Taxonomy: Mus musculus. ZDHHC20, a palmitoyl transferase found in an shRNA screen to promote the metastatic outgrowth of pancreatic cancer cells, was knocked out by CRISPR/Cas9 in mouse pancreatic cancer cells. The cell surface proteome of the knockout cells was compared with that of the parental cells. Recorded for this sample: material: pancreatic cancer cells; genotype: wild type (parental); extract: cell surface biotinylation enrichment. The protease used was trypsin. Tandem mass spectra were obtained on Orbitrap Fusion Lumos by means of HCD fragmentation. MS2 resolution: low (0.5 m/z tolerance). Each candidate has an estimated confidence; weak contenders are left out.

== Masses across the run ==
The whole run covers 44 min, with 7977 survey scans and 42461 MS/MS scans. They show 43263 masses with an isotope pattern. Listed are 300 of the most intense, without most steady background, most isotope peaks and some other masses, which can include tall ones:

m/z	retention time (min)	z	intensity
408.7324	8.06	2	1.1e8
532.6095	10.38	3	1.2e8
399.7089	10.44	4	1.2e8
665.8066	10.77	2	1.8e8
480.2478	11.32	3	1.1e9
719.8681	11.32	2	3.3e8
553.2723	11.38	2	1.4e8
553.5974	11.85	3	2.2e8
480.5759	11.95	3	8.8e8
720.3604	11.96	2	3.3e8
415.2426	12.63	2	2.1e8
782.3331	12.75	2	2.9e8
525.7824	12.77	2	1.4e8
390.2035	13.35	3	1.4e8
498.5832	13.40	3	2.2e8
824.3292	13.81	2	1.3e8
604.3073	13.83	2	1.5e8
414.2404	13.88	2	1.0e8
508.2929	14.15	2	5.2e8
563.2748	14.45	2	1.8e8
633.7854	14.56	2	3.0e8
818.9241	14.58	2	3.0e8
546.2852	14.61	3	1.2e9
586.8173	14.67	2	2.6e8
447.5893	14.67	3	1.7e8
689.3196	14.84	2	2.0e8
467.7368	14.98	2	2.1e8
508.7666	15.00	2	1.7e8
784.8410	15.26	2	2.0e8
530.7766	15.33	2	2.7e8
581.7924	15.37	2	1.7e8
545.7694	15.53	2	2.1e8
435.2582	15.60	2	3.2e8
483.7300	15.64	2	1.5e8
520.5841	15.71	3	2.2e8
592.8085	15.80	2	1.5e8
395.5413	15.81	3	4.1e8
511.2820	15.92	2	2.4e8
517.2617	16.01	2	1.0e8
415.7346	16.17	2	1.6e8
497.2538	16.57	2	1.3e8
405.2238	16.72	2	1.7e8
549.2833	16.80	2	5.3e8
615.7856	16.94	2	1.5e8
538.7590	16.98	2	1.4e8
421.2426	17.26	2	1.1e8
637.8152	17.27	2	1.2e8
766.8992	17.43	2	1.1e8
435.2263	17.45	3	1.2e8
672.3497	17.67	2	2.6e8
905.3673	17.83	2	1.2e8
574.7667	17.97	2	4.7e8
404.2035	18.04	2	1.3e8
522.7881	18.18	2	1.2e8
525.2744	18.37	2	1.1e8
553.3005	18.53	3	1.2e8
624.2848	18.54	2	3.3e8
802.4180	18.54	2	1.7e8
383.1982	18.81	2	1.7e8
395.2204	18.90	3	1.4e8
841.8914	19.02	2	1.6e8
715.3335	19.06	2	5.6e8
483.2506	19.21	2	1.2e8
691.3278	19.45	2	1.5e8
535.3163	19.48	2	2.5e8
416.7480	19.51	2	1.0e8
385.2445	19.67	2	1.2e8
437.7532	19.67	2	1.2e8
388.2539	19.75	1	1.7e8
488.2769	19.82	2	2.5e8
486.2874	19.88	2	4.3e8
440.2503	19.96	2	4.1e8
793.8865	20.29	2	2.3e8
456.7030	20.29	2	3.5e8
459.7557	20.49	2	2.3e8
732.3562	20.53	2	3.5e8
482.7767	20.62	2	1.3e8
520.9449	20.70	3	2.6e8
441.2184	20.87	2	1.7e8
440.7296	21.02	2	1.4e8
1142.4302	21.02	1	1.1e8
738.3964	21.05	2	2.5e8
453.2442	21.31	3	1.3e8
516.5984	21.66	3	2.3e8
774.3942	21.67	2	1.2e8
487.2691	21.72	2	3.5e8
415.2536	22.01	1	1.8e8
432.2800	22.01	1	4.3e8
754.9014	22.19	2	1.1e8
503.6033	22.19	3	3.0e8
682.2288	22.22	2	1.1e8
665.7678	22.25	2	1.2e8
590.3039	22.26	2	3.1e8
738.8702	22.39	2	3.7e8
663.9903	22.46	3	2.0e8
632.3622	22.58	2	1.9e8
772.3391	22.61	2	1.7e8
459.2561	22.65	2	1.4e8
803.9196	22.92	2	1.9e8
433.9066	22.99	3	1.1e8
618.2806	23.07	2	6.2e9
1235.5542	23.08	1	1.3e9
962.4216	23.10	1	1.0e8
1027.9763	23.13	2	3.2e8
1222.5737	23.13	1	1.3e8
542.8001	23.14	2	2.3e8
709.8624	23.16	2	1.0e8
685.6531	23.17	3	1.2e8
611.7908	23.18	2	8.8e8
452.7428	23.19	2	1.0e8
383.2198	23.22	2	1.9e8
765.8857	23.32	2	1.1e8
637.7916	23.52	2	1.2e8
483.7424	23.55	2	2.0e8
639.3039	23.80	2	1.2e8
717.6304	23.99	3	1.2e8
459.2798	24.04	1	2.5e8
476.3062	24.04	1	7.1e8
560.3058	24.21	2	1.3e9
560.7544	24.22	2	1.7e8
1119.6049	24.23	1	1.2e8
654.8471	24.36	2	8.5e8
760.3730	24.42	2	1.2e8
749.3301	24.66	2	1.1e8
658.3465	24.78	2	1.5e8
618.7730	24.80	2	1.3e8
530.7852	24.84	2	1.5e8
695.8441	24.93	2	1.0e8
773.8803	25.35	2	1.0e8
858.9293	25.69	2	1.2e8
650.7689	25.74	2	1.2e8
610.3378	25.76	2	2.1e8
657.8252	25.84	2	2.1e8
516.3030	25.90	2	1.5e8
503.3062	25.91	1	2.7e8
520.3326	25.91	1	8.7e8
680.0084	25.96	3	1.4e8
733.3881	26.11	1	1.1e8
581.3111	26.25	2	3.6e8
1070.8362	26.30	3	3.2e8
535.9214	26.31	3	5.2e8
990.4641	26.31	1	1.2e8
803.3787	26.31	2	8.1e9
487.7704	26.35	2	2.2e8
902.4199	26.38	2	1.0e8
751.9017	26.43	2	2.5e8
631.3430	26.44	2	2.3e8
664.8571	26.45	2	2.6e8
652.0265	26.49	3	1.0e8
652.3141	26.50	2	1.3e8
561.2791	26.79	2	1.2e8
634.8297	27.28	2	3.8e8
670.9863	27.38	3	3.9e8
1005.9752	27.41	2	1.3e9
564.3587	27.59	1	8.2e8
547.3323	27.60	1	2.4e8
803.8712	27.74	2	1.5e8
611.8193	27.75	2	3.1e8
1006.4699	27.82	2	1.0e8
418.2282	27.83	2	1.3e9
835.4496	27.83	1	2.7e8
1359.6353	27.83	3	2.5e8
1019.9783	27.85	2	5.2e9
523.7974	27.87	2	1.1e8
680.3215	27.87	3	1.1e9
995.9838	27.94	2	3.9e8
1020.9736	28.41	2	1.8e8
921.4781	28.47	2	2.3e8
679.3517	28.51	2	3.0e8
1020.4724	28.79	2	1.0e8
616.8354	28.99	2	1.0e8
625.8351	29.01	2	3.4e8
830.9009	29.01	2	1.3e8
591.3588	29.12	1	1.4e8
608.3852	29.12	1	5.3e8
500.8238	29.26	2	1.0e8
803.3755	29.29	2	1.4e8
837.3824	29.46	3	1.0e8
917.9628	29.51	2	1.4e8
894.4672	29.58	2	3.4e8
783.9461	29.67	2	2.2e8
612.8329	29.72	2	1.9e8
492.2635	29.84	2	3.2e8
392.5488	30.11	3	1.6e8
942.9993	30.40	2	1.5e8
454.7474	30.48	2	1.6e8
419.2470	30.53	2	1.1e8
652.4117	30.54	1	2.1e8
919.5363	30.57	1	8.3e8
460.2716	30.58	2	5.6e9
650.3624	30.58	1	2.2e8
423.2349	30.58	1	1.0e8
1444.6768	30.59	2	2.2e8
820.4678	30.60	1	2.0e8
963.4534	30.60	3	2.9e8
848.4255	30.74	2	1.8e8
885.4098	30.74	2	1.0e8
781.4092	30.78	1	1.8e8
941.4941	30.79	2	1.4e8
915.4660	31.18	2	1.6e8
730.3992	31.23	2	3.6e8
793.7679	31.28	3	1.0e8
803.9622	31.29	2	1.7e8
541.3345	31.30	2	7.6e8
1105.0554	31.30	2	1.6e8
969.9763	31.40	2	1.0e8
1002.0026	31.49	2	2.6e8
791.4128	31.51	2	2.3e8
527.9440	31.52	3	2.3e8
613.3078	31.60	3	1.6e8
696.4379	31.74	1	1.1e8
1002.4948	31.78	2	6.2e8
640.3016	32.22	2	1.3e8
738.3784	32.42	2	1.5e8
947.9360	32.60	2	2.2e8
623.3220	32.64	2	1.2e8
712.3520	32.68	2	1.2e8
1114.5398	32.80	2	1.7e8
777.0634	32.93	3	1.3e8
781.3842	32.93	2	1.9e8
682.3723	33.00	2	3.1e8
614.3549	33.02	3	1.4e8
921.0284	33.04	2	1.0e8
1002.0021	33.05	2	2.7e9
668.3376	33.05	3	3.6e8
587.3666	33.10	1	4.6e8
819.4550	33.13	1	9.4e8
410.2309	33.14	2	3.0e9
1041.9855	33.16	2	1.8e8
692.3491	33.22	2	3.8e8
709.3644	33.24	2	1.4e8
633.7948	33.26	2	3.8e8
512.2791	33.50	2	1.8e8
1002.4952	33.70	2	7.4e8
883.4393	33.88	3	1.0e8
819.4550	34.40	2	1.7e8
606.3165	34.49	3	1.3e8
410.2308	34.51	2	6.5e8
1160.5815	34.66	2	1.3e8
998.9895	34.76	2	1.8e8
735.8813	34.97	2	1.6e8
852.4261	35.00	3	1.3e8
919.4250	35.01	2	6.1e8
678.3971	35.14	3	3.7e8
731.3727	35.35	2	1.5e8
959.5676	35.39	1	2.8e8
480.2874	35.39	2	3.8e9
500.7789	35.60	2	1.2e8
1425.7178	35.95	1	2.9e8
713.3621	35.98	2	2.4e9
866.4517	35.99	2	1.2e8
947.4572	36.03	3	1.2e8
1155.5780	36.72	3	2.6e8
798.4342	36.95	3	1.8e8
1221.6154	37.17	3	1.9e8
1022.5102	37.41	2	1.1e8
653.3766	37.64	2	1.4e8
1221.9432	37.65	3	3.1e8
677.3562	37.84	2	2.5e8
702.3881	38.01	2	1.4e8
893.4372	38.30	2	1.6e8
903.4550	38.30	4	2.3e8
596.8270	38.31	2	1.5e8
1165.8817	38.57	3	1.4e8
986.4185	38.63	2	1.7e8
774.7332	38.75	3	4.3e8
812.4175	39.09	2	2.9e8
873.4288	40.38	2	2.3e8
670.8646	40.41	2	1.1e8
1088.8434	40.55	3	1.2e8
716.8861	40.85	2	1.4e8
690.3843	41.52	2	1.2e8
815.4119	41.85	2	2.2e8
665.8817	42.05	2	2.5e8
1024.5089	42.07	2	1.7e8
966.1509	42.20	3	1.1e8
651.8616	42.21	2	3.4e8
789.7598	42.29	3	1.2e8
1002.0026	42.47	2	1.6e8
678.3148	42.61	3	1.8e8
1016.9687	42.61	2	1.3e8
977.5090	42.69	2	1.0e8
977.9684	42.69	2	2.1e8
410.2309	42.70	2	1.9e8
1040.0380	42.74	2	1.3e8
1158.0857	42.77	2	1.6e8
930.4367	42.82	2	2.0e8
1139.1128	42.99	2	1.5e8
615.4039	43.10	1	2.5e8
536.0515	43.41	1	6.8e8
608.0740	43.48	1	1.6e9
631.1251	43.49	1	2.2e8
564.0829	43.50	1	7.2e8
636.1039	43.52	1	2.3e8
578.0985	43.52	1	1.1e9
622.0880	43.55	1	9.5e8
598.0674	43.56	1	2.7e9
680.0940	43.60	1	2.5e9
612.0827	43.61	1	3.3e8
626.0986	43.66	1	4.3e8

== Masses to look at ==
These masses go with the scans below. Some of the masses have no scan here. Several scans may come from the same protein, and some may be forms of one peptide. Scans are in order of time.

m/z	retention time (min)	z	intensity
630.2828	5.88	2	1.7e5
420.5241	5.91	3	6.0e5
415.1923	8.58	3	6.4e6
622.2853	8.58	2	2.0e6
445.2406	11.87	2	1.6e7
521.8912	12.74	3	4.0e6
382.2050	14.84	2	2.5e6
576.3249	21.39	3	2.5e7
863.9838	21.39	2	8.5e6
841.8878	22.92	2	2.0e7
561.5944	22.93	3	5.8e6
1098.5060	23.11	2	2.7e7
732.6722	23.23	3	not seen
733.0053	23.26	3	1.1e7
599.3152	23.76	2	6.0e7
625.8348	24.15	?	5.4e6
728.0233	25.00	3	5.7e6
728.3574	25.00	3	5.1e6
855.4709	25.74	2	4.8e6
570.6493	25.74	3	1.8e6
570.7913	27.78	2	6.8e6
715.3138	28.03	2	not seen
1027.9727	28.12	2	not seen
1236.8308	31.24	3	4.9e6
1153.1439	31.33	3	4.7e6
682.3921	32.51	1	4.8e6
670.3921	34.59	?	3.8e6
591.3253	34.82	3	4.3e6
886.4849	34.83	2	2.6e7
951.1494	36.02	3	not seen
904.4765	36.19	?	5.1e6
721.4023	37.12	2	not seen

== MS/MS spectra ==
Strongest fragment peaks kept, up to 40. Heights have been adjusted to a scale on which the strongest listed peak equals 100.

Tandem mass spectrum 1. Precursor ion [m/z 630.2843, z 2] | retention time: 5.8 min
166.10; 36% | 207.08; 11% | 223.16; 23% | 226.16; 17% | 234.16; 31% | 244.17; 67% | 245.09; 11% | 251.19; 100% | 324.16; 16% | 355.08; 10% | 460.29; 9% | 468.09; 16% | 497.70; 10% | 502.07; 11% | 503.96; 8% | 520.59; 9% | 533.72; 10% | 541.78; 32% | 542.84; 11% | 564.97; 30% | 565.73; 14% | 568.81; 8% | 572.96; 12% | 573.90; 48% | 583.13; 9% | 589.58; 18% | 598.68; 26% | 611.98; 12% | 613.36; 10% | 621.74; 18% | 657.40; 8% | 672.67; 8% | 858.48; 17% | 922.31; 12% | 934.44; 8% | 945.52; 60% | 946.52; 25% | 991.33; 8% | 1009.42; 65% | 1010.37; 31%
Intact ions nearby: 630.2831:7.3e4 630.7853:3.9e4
Marked peaks:
ion	m/z
y2+ +PK	244.17
y4+ +SE	460.29
y8+	922.31
y9+ +S	1009.42
y10++ +H	573.90
b2+ +LH	251.19
y2-H2O+	226.16
a2+	223.16
y9+ isotope	1010.37
Peptide: LHSGEM[Oxidation]ESEPK
Chance of being right: 99%
Close rivals: none

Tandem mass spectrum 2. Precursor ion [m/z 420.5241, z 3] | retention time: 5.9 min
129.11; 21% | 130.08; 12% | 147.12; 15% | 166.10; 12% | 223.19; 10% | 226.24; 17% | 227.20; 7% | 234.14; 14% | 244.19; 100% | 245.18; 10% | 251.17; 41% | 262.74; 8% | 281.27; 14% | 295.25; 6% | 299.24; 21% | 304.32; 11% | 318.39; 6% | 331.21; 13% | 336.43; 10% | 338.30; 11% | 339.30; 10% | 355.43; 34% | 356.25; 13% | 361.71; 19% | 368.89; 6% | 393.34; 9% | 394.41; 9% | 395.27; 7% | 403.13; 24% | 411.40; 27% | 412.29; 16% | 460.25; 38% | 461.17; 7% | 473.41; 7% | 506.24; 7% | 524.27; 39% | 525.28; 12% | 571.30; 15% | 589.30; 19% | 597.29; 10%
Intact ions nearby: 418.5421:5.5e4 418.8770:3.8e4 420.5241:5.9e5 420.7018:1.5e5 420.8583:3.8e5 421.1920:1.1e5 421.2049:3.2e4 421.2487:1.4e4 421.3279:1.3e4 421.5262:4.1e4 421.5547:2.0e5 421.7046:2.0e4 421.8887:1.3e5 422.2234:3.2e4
The same neutral mass as scan 1, at another charge and at about the same time. Recurring here: that scan's b2+, y2+ and y4+.
Marked peaks:
ion	m/z
y1+ +K	147.12
y2+ +P	244.19
y4+ +SE	460.25
y5+ +E	589.30
y5++	295.25
y6++ +M[Oxidation]	368.89
b2+ +LH	251.17
b3+ +S	338.30
b4+ +G	395.27
b5+ +E	524.27
b5++	262.74
b6++ +M[Oxidation]	336.43
y1-H2O+	129.11
y5-H2O+	571.30
b5-H2O+	506.24
a2+	223.19
y4+ isotope	461.17
b5+ isotope	525.28
Peptide: LHSGEM[Oxidation]ESEPK
Chance of being right: 99%
Close rivals: none

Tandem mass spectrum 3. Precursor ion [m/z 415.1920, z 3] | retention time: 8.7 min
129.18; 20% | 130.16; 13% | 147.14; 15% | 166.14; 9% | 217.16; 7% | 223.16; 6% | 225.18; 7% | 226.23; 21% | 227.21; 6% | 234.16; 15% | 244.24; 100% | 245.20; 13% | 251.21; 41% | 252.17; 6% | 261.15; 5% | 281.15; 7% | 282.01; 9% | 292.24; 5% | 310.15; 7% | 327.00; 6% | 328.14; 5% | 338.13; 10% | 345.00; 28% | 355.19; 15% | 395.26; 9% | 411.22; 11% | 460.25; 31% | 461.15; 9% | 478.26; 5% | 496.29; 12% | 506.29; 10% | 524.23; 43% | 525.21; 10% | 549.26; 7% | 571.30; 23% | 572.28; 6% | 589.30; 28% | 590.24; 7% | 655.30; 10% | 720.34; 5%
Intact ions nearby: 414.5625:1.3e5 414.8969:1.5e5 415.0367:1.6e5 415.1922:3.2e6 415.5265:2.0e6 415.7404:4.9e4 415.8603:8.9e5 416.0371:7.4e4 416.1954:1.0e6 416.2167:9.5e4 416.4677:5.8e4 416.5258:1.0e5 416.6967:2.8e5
Relative to scan 2, this peptide measures about 16.00 Da lighter. The peaks in common include that scan's b2+, b3+, b4+, b5+, y1+, y2+, y4+ and y5+.
Marked peaks:
ion	m/z
y1+ +K	147.14
y2+ +P	244.24
y4+ +SE	460.25
y5+ +E	589.30
y6+ +M	720.34
b2+ +LH	251.21
b3+ +S	338.13
b4+ +G	395.26
b5+ +E	524.23
b6+ +M	655.30
b10++	549.26
y1-H2O+	129.18
y2-H2O+	226.23
y3-H2O+	355.19
y5-H2O+	571.30
b5-H2O+	506.29
a2+	223.16
a3+	310.15
y4+ isotope	461.15
b5+ isotope	525.21
y5+ isotope	590.24
Peptide: LHSGEMESEPK
Chance of being right: 99%
Close rivals: none

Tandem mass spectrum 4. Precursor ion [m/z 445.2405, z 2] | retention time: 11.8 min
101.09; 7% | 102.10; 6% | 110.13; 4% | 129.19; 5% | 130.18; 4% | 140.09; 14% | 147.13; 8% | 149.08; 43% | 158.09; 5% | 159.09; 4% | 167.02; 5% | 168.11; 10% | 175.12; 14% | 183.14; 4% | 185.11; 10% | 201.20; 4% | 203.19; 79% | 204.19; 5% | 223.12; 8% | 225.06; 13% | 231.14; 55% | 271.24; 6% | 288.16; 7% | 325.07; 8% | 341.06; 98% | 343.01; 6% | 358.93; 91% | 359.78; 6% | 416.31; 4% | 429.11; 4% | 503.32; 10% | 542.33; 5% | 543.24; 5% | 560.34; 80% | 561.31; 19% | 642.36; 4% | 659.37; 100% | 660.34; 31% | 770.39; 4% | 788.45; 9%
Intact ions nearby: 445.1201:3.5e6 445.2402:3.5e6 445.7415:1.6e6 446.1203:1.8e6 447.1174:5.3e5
Marked peaks:
ion	m/z
y1+ +R	175.12
y2+ +L	288.16
y3+ +Q	416.31
y4+ +S	503.32
y5+ +G	560.34
y6+ +V	659.37
y7+ +E	788.45
b2+ +TE	231.14
y1-NH3+	158.09
y2-NH3+	271.24
y5-H2O+	542.33
y5-NH3+	543.24
y6-NH3+	642.36
y7-H2O+	770.39
a2+	203.19
y5+ isotope	561.31
y6+ isotope	660.34
Peptide: TEVGSQLR
Chance of being right: 99%
Close rivals: none

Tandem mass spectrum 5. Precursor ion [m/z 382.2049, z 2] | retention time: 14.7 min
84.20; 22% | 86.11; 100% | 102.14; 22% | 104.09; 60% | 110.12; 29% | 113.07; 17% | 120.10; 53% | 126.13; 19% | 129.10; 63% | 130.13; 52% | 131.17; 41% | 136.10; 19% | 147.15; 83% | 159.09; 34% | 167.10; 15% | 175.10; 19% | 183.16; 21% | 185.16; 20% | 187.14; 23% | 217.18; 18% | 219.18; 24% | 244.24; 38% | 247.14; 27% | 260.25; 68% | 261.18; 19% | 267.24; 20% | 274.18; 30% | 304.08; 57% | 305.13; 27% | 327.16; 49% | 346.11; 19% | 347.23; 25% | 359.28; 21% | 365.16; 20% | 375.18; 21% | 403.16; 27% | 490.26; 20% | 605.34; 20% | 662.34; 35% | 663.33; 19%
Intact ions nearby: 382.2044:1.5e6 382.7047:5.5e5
Marked peaks:
ion	m/z
y1+ +K	147.15
y2+ +L	260.25
y3+ +V	359.28
y4+ +M	490.26
y5+ +D	605.34
y6+ +G	662.34
b2+ +TG	159.09
b3+ +D	274.18
y1-H2O+	129.10
imm L/I	86.11
imm M	104.09
y6+ isotope	663.33
Peptide: TGDMVLK
Chance of being right: 99%
Close rivals: none

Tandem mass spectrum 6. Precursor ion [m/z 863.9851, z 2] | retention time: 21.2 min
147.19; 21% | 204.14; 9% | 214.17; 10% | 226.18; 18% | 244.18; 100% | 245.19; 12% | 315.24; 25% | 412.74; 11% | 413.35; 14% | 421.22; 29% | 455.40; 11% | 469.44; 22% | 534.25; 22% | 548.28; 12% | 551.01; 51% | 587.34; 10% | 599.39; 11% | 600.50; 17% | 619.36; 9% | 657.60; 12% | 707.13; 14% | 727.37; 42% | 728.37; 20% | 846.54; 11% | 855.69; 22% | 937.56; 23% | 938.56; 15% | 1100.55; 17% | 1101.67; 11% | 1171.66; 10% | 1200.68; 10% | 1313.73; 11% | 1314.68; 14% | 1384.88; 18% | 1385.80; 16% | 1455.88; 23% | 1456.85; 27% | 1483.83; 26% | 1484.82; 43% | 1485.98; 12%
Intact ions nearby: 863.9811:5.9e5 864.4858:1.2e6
Marked peaks:
ion	m/z
y1+ +K	147.19
y2+ +P	244.18
y3+ +A	315.24
y12+	1314.68
b3+ +QRQ	413.35
b5+ +SV	599.39
b6+ +Q	727.37
b7++ +P	412.74
b8+ +L	937.56
b8++	469.44
b9+ +Y	1100.55
b9++	551.01
b10++ +V	600.50
b11+ +N	1313.73
b12++ +V	707.13
b13+ +A	1483.83
y2-H2O+	226.18
a10+	1171.66
b6+ isotope	728.37
b8+ isotope	938.56
b9+ isotope	1101.67
Peptide: QRQSVQPLYVNVAPK
Chance of being right: 98%
Close rivals: none

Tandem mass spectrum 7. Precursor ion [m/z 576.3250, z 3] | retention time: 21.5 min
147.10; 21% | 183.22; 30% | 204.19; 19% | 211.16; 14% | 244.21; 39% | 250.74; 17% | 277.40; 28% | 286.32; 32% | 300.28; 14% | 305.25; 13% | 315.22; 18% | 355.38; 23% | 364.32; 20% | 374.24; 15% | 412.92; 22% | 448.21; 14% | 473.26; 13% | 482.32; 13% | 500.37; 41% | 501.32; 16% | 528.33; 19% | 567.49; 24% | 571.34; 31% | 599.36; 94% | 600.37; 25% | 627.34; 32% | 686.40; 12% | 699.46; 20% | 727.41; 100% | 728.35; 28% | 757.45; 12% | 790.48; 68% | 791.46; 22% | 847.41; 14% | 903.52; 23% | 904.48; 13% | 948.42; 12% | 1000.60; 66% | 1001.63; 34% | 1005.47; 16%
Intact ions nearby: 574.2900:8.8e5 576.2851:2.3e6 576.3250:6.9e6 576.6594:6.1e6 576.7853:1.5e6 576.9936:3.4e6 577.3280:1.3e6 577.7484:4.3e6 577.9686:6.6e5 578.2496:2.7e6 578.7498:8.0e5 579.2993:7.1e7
The same neutral mass as scan 6, at another charge and at about the same time. Recurring here: scan 6's b5+, b6+, b7++, y1+, y2+ and y3+.
Marked peaks:
ion	m/z
y1+ +K	147.10
y2+ +P	244.21
y3+ +A	315.22
y5+ +NV	528.33
y6+ +V	627.34
y7+ +Y	790.48
y8+ +L	903.52
y9+ +P	1000.60
b4+	500.37
b4++	250.74
b5+ +V	599.36
b5++	300.28
b6+ +Q	727.41
b6++	364.32
b7++ +P	412.92
b4-H2O+	482.32
b4+ isotope	501.32
b6+ isotope	728.35
y7+ isotope	791.46
y8+ isotope	904.48
y9+ isotope	1001.63
Peptide: QRQSVQPLYVNVAPK
Chance of being right: 98%
Close rivals: none

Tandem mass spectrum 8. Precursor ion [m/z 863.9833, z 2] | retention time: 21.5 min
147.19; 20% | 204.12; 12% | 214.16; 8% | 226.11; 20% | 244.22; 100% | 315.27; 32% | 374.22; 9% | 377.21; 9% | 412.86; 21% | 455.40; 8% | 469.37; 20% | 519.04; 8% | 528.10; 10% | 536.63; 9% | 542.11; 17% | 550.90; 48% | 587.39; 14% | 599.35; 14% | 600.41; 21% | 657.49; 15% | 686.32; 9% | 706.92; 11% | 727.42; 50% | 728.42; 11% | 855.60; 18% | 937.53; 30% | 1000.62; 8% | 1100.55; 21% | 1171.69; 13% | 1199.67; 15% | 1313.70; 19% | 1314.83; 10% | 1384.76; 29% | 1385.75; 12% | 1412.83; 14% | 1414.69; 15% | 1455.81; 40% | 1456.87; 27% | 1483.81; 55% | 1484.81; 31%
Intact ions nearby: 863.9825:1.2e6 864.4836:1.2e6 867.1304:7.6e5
Same neutral mass as scan 7, in a different charge state and at about the same time. Recurring here: that scan's b5+, b6+, b7++, y1+, y2+, y3+ and y9+.
Marked peaks:
ion	m/z
y1+ +K	147.19
y2+ +P	244.22
y3+ +A	315.27
y9+	1000.62
b5+	599.35
b6+ +Q	727.42
b7++ +P	412.86
b8+ +L	937.53
b8++	469.37
b9+ +Y	1100.55
b9++	550.90
b10+ +V	1199.67
b10++	600.41
b11+ +N	1313.70
b11++	657.49
b12+ +V	1412.83
b12++	706.92
b13+ +A	1483.81
y2-H2O+	226.11
a10+	1171.69
a12+	1384.76
a13+	1455.81
b6+ isotope	728.42
b13+ isotope	1484.81
Peptide: QRQSVQPLYVNVAPK
Chance of being right: 95%
Close rivals: none

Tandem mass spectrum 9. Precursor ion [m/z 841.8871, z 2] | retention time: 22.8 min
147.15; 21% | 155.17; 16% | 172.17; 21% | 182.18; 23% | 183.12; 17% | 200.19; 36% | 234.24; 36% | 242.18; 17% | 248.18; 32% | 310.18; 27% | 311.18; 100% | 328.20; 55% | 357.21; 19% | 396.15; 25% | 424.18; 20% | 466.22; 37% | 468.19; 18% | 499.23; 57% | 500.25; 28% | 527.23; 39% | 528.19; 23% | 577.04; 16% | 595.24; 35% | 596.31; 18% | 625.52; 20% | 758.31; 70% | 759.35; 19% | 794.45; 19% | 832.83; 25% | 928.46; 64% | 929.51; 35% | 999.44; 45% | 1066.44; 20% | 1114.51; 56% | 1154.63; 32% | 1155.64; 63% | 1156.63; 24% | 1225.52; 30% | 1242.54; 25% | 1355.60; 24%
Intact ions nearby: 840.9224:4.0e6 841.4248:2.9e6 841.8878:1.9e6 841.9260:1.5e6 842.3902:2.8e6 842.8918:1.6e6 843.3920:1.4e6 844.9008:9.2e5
Marked peaks:
ion	m/z
y1+ +K	147.15
y2+ +S	234.24
y4+ +CE	466.22
y5+ +E	595.24
y6+ +Y	758.31
y8+ +GI	928.46
y9+ +A	999.44
y10+ +D	1114.51
y11+ +Q	1242.54
y12+ +L	1355.60
b2+ +QA	200.19
b3+ +Q	328.20
y11-NH3+	1225.52
b2-H2O+	182.18
b3-H2O+	310.18
b3-NH3+	311.18
b4-NH3+	424.18
b8-H2O+	794.45
a2+	172.17
prec-H2O++	832.83
y5+ isotope	596.31
y6+ isotope	759.35
y8+ isotope	929.51
Peptide: QAQLQDAGIYECESK
Chance of being right: 99%
Close rivals: none

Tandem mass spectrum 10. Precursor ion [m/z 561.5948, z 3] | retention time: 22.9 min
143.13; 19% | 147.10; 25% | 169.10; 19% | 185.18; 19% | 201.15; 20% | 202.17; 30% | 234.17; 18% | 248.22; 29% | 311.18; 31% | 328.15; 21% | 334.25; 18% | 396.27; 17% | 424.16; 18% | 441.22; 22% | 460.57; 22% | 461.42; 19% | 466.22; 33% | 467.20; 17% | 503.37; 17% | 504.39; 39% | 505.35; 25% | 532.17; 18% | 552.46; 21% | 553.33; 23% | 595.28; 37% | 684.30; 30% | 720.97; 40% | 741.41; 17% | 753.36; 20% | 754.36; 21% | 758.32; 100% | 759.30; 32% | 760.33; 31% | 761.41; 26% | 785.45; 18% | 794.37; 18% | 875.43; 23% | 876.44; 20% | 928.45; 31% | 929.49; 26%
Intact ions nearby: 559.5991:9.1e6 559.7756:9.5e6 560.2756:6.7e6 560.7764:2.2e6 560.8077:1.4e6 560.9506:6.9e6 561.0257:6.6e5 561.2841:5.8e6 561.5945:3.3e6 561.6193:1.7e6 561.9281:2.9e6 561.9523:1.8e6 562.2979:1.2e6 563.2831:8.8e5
Same neutral mass as scan 9, in a different charge state and at about the same time. The peaks in common include that scan's b3+, y1+, y2+, y4+, y5+, y6+ and y8+.
Marked peaks:
ion	m/z
y1+ +K	147.10
y2+ +S	234.17
y4+ +CE	466.22
y5+ +E	595.28
y6+ +Y	758.32
y8+ +GI	928.45
b3+ +QAQ	328.15
b4+ +L	441.22
b6+ +QD	684.30
b3-NH3+	311.18
b4-NH3+	424.16
b8-H2O+	794.37
y6+ isotope	759.30
Peptide: QAQLQDAGIYECESK
Chance of being right: 99%
Close rivals: none

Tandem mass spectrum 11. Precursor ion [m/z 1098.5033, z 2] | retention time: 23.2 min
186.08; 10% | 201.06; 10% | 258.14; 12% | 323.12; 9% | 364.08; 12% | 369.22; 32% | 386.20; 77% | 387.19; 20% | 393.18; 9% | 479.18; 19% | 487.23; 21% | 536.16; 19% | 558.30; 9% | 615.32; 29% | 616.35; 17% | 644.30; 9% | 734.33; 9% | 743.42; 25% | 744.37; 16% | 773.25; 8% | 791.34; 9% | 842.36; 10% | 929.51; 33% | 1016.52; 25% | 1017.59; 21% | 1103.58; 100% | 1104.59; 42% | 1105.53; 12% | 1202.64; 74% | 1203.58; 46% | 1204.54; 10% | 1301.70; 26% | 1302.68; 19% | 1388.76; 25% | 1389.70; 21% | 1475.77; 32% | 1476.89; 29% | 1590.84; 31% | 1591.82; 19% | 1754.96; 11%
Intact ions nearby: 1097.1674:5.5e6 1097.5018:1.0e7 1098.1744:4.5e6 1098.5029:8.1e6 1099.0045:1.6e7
Marked peaks:
ion	m/z
y4+	386.20
y5+ +T	487.23
y6+ +A	558.30
y7+ +G	615.32
y8+ +Q	743.42
y9+ +V	842.36
y10+ +S	929.51
y11+ +S	1016.52
y12+ +S	1103.58
y13+ +V	1202.64
y14+ +V	1301.70
y15+ +S	1388.76
y16+ +S	1475.77
y17+ +D	1590.84
b2+ +GQ	186.08
y4-NH3+	369.22
b4-NH3+	323.12
b8-NH3+	791.34
y4+ isotope	387.19
y8+ isotope	744.37
y12+ isotope	1104.59
y13+ isotope	1203.58
y14+ isotope	1302.68
y15+ isotope	1389.70
y16+ isotope	1476.89
y17+ isotope	1591.82
Peptide: GQGPCYDSSVVSSSVQGATPGGR
Chance of being right: 99%
Close rivals: none

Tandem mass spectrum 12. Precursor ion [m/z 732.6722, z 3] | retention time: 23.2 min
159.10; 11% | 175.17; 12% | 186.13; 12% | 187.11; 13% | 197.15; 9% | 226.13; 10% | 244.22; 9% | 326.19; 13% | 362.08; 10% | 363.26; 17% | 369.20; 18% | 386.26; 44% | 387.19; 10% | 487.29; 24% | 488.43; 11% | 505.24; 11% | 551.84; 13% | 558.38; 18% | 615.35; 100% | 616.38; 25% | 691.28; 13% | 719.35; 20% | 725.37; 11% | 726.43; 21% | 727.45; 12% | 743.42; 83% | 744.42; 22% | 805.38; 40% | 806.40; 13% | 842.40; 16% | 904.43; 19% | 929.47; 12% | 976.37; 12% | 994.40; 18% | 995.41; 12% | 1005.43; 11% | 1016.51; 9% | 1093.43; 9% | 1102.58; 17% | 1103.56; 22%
The same neutral mass as scan 11, in a different charge state and at about the same time. Recurring here: that scan's y5+, y6+, y7+, y8+, y9+, y10+, y11+ and y12+.
Marked peaks:
ion	m/z
y1+ +R	175.17
y4+ +PGG	386.26
y5+ +T	487.29
y5++	244.22
y6+ +A	558.38
y7+ +G	615.35
y8+ +Q	743.42
y9+ +V	842.40
y10+ +S	929.47
y11+ +S	1016.51
y12+ +S	1103.56
b2+ +GQ	186.13
b10+	994.40
b11+ +V	1093.43
y4-NH3+	369.20
y8-H2O+	725.37
y8-NH3+	726.43
b3-NH3+	226.13
b10-H2O+	976.37
y4+ isotope	387.19
y7+ isotope	616.38
y8+ isotope	744.42
b10+ isotope	995.41
Peptide: GQGPCYDSSVVSSSVQGATPGGR
Chance of being right: 99%
Close rivals: none

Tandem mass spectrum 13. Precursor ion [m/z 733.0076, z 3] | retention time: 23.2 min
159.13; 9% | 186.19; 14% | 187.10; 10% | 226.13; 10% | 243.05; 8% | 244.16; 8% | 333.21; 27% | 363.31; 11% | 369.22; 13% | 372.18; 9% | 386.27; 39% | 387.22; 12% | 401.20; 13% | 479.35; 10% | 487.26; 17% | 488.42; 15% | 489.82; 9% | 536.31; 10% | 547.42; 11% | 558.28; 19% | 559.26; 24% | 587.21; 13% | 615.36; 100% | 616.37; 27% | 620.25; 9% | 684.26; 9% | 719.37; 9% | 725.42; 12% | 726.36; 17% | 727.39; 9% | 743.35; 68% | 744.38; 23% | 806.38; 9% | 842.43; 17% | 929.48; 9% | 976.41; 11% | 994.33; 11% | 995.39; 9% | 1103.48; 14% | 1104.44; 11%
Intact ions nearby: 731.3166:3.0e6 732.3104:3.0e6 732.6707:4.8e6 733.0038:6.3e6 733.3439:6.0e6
Marked peaks:
ion	m/z
y4+	386.27
y5+ +T	487.26
y5++	244.16
y6+ +A	558.28
y7+ +G	615.36
y8+ +Q	743.35
y8++	372.18
y9+ +V	842.43
y10+ +S	929.48
y12+ +SS	1103.48
b2+ +GQ	186.19
b3+ +G	243.05
b10+	994.33
b11++ +V	547.42
y4-NH3+	369.22
y8-H2O+	725.42
y8-NH3+	726.36
b3-NH3+	226.13
b10-H2O+	976.41
y4+ isotope	387.22
y7+ isotope	616.37
y8+ isotope	744.38
y12+ isotope	1104.44
Peptide: GQGPCYDSSVVSSSVQGATPGGR with an M+1 precursor
Chance of being right: 99%
Close rivals: none

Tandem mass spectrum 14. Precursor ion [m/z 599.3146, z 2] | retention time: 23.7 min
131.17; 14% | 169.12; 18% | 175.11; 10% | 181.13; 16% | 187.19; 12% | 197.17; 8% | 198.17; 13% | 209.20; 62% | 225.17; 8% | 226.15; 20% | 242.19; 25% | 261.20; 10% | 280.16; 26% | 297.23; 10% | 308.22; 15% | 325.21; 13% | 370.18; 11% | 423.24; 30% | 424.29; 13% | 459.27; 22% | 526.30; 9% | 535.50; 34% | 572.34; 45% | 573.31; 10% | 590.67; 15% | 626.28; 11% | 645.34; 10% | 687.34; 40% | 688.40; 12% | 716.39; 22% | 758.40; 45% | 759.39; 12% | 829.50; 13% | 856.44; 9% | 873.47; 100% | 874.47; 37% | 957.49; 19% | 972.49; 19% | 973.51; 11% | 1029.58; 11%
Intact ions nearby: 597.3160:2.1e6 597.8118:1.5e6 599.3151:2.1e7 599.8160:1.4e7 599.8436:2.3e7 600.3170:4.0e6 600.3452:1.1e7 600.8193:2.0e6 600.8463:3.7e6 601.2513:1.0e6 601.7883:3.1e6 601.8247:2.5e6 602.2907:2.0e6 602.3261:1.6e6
Marked peaks:
ion	m/z
y7+	873.47
y8+ +V	972.49
y9++ +P	535.50
b2+ +KP	226.15
b3+ +V	325.21
b6+ +LM[Oxidation]C	688.40
y7-NH3+	856.44
b2-NH3+	209.20
b3-NH3+	308.22
a2+	198.17
a3+	297.23
prec-H2O++	590.67
y7+ isotope	874.47
y8+ isotope	973.51
Peptide: KPVLM[Oxidation]CFLCK
Chance of being right: 40%
Close rivals: anything else, probability 60%

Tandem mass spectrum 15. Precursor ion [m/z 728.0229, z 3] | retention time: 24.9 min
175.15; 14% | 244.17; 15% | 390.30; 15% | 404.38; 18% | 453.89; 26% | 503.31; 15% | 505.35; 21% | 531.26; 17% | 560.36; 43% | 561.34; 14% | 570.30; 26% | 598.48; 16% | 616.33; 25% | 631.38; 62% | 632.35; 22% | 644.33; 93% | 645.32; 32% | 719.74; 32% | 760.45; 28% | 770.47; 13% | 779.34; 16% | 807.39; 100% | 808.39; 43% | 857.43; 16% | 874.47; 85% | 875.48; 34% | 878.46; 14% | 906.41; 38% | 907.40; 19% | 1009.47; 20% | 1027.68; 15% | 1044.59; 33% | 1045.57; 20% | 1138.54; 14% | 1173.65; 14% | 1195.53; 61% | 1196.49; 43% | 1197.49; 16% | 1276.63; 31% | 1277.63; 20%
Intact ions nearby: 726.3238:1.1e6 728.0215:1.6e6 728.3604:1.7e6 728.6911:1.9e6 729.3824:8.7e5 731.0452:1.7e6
Marked peaks:
ion	m/z
y3+ +SRK	390.30
y4+ +I	503.31
y5+ +G	560.36
y6+ +A	631.38
y7+ +E	760.45
y8+ +N	874.47
y10+ +GI	1044.59
y11+ +E	1173.65
y12+ +C	1276.63
b5+	531.26
b6+ +I	644.33
b7+ +Y	807.39
b7++	404.38
b8+ +V	906.41
b8++	453.89
b9+ +C	1009.47
b9++	505.35
b10+ +E	1138.54
b11+ +G	1195.53
b11++	598.48
y8-NH3+	857.43
a2+	244.17
a6+	616.33
a7+	779.34
a8+	878.46
y5+ isotope	561.34
y6+ isotope	632.35
b6+ isotope	645.32
b7+ isotope	808.39
y8+ isotope	875.48
b8+ isotope	907.40
y10+ isotope	1045.57
b11+ isotope	1196.49
y12+ isotope	1277.63
Peptide: RDDSGIYVCEGINEAGISRK
Chance of being right: 99%
Close rivals: none

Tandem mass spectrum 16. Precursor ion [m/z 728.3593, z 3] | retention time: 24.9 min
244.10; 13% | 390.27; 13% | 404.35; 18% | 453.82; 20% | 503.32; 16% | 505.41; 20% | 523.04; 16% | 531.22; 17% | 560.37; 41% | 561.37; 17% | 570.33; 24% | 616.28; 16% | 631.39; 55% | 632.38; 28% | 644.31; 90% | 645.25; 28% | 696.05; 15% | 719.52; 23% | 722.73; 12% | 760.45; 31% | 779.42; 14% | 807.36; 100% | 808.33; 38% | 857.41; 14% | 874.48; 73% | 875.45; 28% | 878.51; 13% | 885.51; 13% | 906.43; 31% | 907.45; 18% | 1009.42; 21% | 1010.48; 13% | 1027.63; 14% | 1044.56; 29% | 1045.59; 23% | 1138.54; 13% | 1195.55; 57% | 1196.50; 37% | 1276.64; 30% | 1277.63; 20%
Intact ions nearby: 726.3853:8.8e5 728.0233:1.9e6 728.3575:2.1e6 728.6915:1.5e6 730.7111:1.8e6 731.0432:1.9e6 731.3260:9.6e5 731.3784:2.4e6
Marked peaks:
ion	m/z
y3+ +SRK	390.27
y4+ +I	503.32
y5+ +G	560.37
y6+ +A	631.39
y7+ +E	760.45
y8+ +N	874.48
y10+ +GI	1044.56
y10++	523.04
y12+ +CE	1276.64
b5+	531.22
b6+ +I	644.31
b7+ +Y	807.36
b7++	404.35
b8+ +V	906.43
b8++	453.82
b9+ +C	1009.42
b9++	505.41
b10+ +E	1138.54
b11+ +G	1195.55
y8-NH3+	857.41
a2+	244.10
a6+	616.28
y5+ isotope	561.37
y6+ isotope	632.38
b6+ isotope	645.25
b7+ isotope	808.33
y8+ isotope	875.45
b8+ isotope	907.45
b9+ isotope	1010.48
y10+ isotope	1045.59
b11+ isotope	1196.50
y12+ isotope	1277.63
Peptide: RDDSGIYVCEGINEAGISRK with an M+1 precursor
Chance of being right: 99%
Close rivals: none

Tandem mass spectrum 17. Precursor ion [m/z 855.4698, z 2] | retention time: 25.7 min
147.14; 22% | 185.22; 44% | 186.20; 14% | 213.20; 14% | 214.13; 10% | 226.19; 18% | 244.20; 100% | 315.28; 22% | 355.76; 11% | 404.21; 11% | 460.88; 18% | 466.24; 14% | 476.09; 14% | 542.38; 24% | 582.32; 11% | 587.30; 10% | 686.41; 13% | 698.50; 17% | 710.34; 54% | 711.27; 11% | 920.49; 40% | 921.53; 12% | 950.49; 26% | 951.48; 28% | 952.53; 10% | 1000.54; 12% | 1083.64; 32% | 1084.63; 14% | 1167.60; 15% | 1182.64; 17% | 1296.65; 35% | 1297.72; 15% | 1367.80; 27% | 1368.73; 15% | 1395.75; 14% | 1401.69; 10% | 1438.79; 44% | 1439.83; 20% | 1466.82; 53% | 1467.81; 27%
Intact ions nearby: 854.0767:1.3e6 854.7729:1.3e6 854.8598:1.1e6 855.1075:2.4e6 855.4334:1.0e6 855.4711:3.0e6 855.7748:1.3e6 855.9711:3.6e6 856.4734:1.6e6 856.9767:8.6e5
Against scan 8, the neutral mass is about 17.03 Da lighter. Shared peaks include scan 8's y1+, y2+, y3+ and y9+. Moved by the same mass, divided by the ion's charge: that scan's b5+ to 582.32, b6+ to 710.34, b7++ to 404.21, b8+ to 920.49, b8++ to 460.88.
Marked peaks:
ion	m/z
y1+ +K	147.14
y2+ +P	244.20
y3+ +A	315.28
y9+	1000.54
b5+	582.32
b6+ +Q	710.34
b7++ +P	404.21
b8+ +L	920.49
b8++	460.88
b9+ +Y	1083.64
b9++	542.38
b10+ +V	1182.64
b11+ +N	1296.65
b12+ +V	1395.75
b12++	698.50
b13+ +A	1466.82
y2-H2O+	226.19
b4-NH3+	466.24
a12+	1367.80
a13+	1438.79
b6+ isotope	711.27
b8+ isotope	921.53
b9+ isotope	1084.63
b13+ isotope	1467.81
Peptide: [Gln->pyro-Glu]-QRQSVQPLYVNVAPK
Chance of being right: 99%
Close rivals: none

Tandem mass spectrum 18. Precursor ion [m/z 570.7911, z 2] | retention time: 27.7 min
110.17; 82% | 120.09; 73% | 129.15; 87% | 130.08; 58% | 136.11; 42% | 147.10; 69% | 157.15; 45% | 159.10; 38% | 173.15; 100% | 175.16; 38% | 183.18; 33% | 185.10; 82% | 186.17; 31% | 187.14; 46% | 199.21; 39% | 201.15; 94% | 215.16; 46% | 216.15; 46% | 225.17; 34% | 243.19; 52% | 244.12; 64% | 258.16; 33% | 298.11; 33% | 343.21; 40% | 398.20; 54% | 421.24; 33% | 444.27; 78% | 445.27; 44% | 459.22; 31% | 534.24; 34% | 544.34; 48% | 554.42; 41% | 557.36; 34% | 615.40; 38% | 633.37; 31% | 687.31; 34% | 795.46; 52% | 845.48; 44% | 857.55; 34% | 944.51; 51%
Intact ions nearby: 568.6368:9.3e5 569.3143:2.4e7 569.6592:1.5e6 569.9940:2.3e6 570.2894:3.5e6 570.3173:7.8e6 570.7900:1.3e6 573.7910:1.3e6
Marked peaks: no ion series assigned
Peptide: none found

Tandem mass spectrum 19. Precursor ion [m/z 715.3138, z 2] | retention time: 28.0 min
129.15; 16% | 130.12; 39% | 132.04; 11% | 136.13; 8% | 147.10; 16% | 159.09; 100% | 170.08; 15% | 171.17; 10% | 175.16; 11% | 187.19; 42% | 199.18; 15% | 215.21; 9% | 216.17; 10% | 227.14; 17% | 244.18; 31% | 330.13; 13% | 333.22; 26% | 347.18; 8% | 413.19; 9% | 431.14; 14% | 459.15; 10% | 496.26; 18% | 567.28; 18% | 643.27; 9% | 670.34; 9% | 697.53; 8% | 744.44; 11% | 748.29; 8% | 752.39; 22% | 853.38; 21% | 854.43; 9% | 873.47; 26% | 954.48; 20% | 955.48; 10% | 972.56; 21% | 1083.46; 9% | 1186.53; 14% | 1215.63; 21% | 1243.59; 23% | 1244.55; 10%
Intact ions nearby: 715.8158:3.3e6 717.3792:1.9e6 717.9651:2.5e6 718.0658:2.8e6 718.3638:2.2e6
Marked peaks:
ion	m/z
y1+ +K	147.10
y2+ +W	333.22
y3+ +Y	496.26
y4+ +A	567.28
y6+ +GQ	752.39
y7+ +T	853.38
y8+ +T	954.48
y9+ +E	1083.46
y10+ +C	1186.53
y11+ +G	1243.59
b2+ +WG	244.18
b3+ +C	347.18
y1-H2O+	129.15
y1-NH3+	130.12
b2-NH3+	227.14
b3-NH3+	330.13
b4-NH3+	459.15
a2+	216.17
imm Y	136.13
y7+ isotope	854.43
y8+ isotope	955.48
y11+ isotope	1244.55
Peptide: WGCETTGQAYWK
Chance of being right: 99%
Close rivals: none

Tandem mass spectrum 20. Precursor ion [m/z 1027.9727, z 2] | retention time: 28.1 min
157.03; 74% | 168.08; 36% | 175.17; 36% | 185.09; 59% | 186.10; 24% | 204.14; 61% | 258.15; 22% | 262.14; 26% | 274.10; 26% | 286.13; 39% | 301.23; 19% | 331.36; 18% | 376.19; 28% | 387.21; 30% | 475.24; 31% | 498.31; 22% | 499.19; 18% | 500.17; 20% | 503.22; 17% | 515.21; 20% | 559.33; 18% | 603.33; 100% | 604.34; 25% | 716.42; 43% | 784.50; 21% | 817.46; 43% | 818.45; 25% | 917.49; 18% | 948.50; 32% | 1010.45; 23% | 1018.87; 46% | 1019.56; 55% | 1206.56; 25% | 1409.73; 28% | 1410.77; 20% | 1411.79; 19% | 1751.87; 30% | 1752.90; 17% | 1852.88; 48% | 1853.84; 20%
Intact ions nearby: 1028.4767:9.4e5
Marked peaks:
ion	m/z
y1+ +R	175.17
y2+ +S	262.14
y9+	917.49
b3+ +RDD	387.21
y1-H2O+	157.03
y5+ or a5+	503.22
prec-H2O++	1018.87
Peptide: RDDSGIYVCEGIN[Deamidated]EAGISR
Chance of being right: 30%
Close rivals: anything else, probability 70%

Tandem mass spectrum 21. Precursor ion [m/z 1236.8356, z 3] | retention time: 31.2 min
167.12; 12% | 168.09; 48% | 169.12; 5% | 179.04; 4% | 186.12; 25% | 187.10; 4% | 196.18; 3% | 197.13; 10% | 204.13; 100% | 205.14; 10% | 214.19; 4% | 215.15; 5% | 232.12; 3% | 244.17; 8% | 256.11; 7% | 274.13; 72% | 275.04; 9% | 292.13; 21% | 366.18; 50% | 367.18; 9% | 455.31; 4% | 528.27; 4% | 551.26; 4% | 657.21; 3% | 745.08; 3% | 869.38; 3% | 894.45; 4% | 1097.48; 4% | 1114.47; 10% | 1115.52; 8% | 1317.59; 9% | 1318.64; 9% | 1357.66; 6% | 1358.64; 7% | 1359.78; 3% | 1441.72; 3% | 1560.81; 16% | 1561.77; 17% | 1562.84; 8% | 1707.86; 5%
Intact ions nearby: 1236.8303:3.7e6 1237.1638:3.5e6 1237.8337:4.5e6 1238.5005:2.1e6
Marked peaks: no ion series assigned
Peptide: unknown

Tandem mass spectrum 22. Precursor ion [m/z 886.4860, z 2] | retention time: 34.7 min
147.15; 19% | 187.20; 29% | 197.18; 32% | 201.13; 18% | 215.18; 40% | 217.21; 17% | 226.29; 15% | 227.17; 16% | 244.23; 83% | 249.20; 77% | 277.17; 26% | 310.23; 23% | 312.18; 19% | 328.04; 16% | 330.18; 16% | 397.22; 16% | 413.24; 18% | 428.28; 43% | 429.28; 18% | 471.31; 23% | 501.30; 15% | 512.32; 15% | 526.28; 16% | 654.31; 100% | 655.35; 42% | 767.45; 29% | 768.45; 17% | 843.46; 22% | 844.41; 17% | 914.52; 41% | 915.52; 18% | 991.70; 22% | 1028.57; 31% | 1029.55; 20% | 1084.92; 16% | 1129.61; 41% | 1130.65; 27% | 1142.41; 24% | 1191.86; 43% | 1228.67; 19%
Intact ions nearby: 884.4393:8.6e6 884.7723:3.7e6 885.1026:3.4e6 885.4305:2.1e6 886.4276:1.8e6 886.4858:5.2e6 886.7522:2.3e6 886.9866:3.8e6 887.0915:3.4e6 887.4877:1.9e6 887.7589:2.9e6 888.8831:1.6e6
Marked peaks:
ion	m/z
y1+ +K	147.15
y2+ +P	244.23
y5+ +GAV	471.31
y9+	843.46
y11+ +GQ	1028.57
y12+ +T	1129.61
y13+ +V	1228.67
b2+ +LT	215.18
y2-NH3+	227.17
b2-H2O+	197.18
b3-H2O+	310.23
b5-H2O+	526.28
a2+	187.20
b4-H2O+ or y4-NH3+	397.22
y11+ isotope	1029.55
y12+ isotope	1130.65
Peptide: LTLSEVTGQGLCVGAVPK
Chance of being right: 99%
Close rivals: none

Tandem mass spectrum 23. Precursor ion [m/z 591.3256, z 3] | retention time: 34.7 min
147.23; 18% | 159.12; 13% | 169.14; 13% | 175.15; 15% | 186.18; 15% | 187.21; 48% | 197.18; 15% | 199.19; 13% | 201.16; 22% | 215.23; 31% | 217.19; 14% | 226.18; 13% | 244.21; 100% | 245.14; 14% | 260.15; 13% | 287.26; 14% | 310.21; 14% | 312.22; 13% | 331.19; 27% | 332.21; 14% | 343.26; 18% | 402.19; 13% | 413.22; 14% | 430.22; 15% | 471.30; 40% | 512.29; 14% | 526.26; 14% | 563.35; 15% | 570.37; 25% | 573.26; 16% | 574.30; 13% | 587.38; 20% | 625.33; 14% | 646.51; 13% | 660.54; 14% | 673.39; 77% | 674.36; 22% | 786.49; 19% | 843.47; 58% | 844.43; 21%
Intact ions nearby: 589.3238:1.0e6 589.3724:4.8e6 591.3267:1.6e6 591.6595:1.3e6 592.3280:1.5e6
Same neutral mass as scan 22, at another charge and at about the same time. Shared peaks include that scan's b2+, y1+, y2+, y5+ and y9+.
Marked peaks:
ion	m/z
y1+ +K	147.23
y2+ +P	244.21
y3+ +V	343.26
y5+ +GA	471.30
y6+ +V	570.37
y7+ +C	673.39
y8+ +L	786.49
y9+ +G	843.47
b2+ +LT	215.23
y2-H2O+	226.18
b2-H2O+	197.18
b3-H2O+	310.21
b5-H2O+	526.26
b6-H2O+	625.33
a2+	187.21
y7+ isotope	674.36
y9+ isotope	844.43
Peptide: LTLSEVTGQGLCVGAVPK
Chance of being right: 99%
Close rivals: none

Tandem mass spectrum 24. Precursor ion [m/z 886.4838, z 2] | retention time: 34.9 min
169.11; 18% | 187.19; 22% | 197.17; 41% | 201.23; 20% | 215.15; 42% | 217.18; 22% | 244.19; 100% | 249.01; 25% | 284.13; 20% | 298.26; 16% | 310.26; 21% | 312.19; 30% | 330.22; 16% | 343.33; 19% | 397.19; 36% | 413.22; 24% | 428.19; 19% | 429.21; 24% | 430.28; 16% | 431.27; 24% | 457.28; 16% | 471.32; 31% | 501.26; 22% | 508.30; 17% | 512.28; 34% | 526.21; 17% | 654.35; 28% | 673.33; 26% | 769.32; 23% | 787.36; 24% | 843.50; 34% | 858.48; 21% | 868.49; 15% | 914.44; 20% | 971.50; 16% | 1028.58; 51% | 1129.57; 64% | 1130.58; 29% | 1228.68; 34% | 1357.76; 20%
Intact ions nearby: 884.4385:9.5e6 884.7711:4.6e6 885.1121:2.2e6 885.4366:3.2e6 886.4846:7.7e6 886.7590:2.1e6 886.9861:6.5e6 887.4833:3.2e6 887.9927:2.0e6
The same neutral mass as scan 23, in a different charge state and at about the same time. Shared peaks include that scan's b2+, y2+, y3+, y5+, y7+ and y9+.
Marked peaks:
ion	m/z
y2+ +PK	244.19
y3+ +V	343.33
y5+ +GA	471.32
y7+ +CV	673.33
y9+ +GL	843.50
y10+ +Q	971.50
y11+ +G	1028.58
y12+ +T	1129.57
y13+ +V	1228.68
y14+ +E	1357.76
b2+ +LT	215.15
b2-H2O+	197.17
b3-H2O+	310.26
b4-H2O+	397.19
b5-H2O+	526.21
a2+	187.19
y12+ isotope	1130.58
Peptide: LTLSEVTGQGLCVGAVPK
Chance of being right: 99%
Close rivals: none

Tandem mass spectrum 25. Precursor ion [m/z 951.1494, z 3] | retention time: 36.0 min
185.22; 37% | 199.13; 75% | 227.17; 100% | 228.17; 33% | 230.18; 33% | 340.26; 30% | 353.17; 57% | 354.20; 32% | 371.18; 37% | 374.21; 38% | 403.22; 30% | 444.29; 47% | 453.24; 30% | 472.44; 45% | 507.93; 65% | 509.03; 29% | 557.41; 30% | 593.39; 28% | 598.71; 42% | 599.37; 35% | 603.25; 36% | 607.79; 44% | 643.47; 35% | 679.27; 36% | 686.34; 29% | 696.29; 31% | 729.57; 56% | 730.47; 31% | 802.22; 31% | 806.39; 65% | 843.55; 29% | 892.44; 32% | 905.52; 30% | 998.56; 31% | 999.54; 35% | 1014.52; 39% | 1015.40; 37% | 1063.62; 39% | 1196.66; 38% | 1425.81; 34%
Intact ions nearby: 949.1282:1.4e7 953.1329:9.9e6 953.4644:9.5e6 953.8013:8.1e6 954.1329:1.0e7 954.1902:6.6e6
Marked peaks:
ion	m/z
y4++	230.18
y6+ +LA	643.47
y7+ +Y	806.39
y8+ +V	905.52
y10+ +GT	1063.62
b6+	686.34
b9+ +PTN[Deamidated]	999.54
b10++ +N	557.41
Peptide: RFPSPTPTN[Deamidated]NFALDGTAGTVYLAAVNR
Chance of being right: 60%
Close rivals: RFPSPTPTNN[Deamidated]FALDGTAGTVYLAAVNR, probability 25%; anything else, probability 15%
Too few site-determining ions to place the modification firmly.

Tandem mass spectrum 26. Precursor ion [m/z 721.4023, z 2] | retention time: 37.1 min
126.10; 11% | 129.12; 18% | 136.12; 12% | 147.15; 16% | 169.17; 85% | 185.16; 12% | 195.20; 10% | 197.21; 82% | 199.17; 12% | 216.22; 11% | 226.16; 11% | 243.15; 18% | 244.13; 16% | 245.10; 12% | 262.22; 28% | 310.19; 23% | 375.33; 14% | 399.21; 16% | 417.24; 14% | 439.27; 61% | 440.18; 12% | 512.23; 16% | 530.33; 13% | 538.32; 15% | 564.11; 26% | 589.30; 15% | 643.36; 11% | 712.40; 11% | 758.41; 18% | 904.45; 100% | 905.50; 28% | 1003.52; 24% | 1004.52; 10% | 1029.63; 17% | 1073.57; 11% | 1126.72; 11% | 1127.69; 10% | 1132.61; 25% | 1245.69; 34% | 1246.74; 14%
Marked peaks:
ion	m/z
y1+ +K	147.15
y2+ +D	262.22
y3+ +L	375.33
y5+ +TI	589.30
y8+ +PSM	904.45
y9+ +V	1003.52
y10+ +E	1132.61
y11+ +I	1245.69
b2+ +PV	197.21
b3+ +I	310.19
b4+ +E	439.27
b5+ +V	538.32
y1-H2O+	129.12
a2+	169.17
prec-H2O++	712.40
b4+ isotope	440.18
y8+ isotope	905.50
y9+ isotope	1004.52
y11+ isotope	1246.74
Peptide: PVIEVPSMTILDK
Chance of being right: 99%
Close rivals: none

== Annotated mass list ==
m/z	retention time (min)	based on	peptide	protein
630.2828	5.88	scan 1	LHSGEM[Oxidation]ESEPK	Vcam1
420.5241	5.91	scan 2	LHSGEM[Oxidation]ESEPK	Vcam1
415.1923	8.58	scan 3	LHSGEMESEPK	Vcam1
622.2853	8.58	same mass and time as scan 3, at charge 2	LHSGEMESEPK	Vcam1
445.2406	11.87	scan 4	TEVGSQLR	Vcam1
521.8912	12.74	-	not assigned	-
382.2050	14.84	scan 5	TGDMVLK	Vcam1
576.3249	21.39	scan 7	QRQSVQPLYVNVAPK	Vcam1
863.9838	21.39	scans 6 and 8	QRQSVQPLYVNVAPK	Vcam1
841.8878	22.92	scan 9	QAQLQDAGIYECESK	Vcam1
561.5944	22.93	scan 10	QAQLQDAGIYECESK	Vcam1
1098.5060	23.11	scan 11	GQGPCYDSSVVSSSVQGATPGGR	env
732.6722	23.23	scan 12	GQGPCYDSSVVSSSVQGATPGGR	env
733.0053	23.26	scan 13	GQGPCYDSSVVSSSVQGATPGGR with an M+1 precursor	env
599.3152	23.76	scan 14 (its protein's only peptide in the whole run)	KPVLM[Oxidation]CFLCK (only a guess)	Zfhx4, if the peptide is right (rests on one peptide)
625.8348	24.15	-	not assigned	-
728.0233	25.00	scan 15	RDDSGIYVCEGINEAGISRK	Vcam1
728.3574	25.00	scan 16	RDDSGIYVCEGINEAGISRK with an M+1 precursor	Vcam1
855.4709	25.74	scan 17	[Gln->pyro-Glu]-QRQSVQPLYVNVAPK	Vcam1
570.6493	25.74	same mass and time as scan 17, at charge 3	[Gln->pyro-Glu]-QRQSVQPLYVNVAPK	Vcam1
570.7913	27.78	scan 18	not assigned	-
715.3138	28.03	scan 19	WGCETTGQAYWK	env
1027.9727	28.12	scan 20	RDDSGIYVCEGIN[Deamidated]EAGISR (only a guess)	Vcam1, if the peptide is right
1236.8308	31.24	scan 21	not assigned	-
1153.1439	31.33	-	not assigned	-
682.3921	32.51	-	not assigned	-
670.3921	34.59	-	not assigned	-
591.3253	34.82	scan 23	LTLSEVTGQGLCVGAVPK	env
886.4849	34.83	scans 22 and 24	LTLSEVTGQGLCVGAVPK	env
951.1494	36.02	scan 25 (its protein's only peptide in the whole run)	RFPSPTPTN[Deamidated]NFALDGTAGTVYLAAVNR (site uncertain)	Plxnd1 (rests on one peptide)
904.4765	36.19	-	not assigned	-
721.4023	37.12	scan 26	PVIEVPSMTILDK	Lrrc8d

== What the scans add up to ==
- Scans 1, 2, 3, 4, 5, 6, 7, 8, 9, 10, 15, 16 and 17: 6 peptides of Vascular cell adhesion protein 1 (Vcam1, P29533). These scans cover residues 487-512, 571-590, 641-647 and 657-679 of its 739 residues. Scan 20 may belong here too.
- Scans 11, 12, 13, 19, 22, 23 and 24: 3 peptides of Envelope polyprotein (env, A0A345IT93). These scans cover residues 39-50, 68-90 and 255-272 of its 551 residues.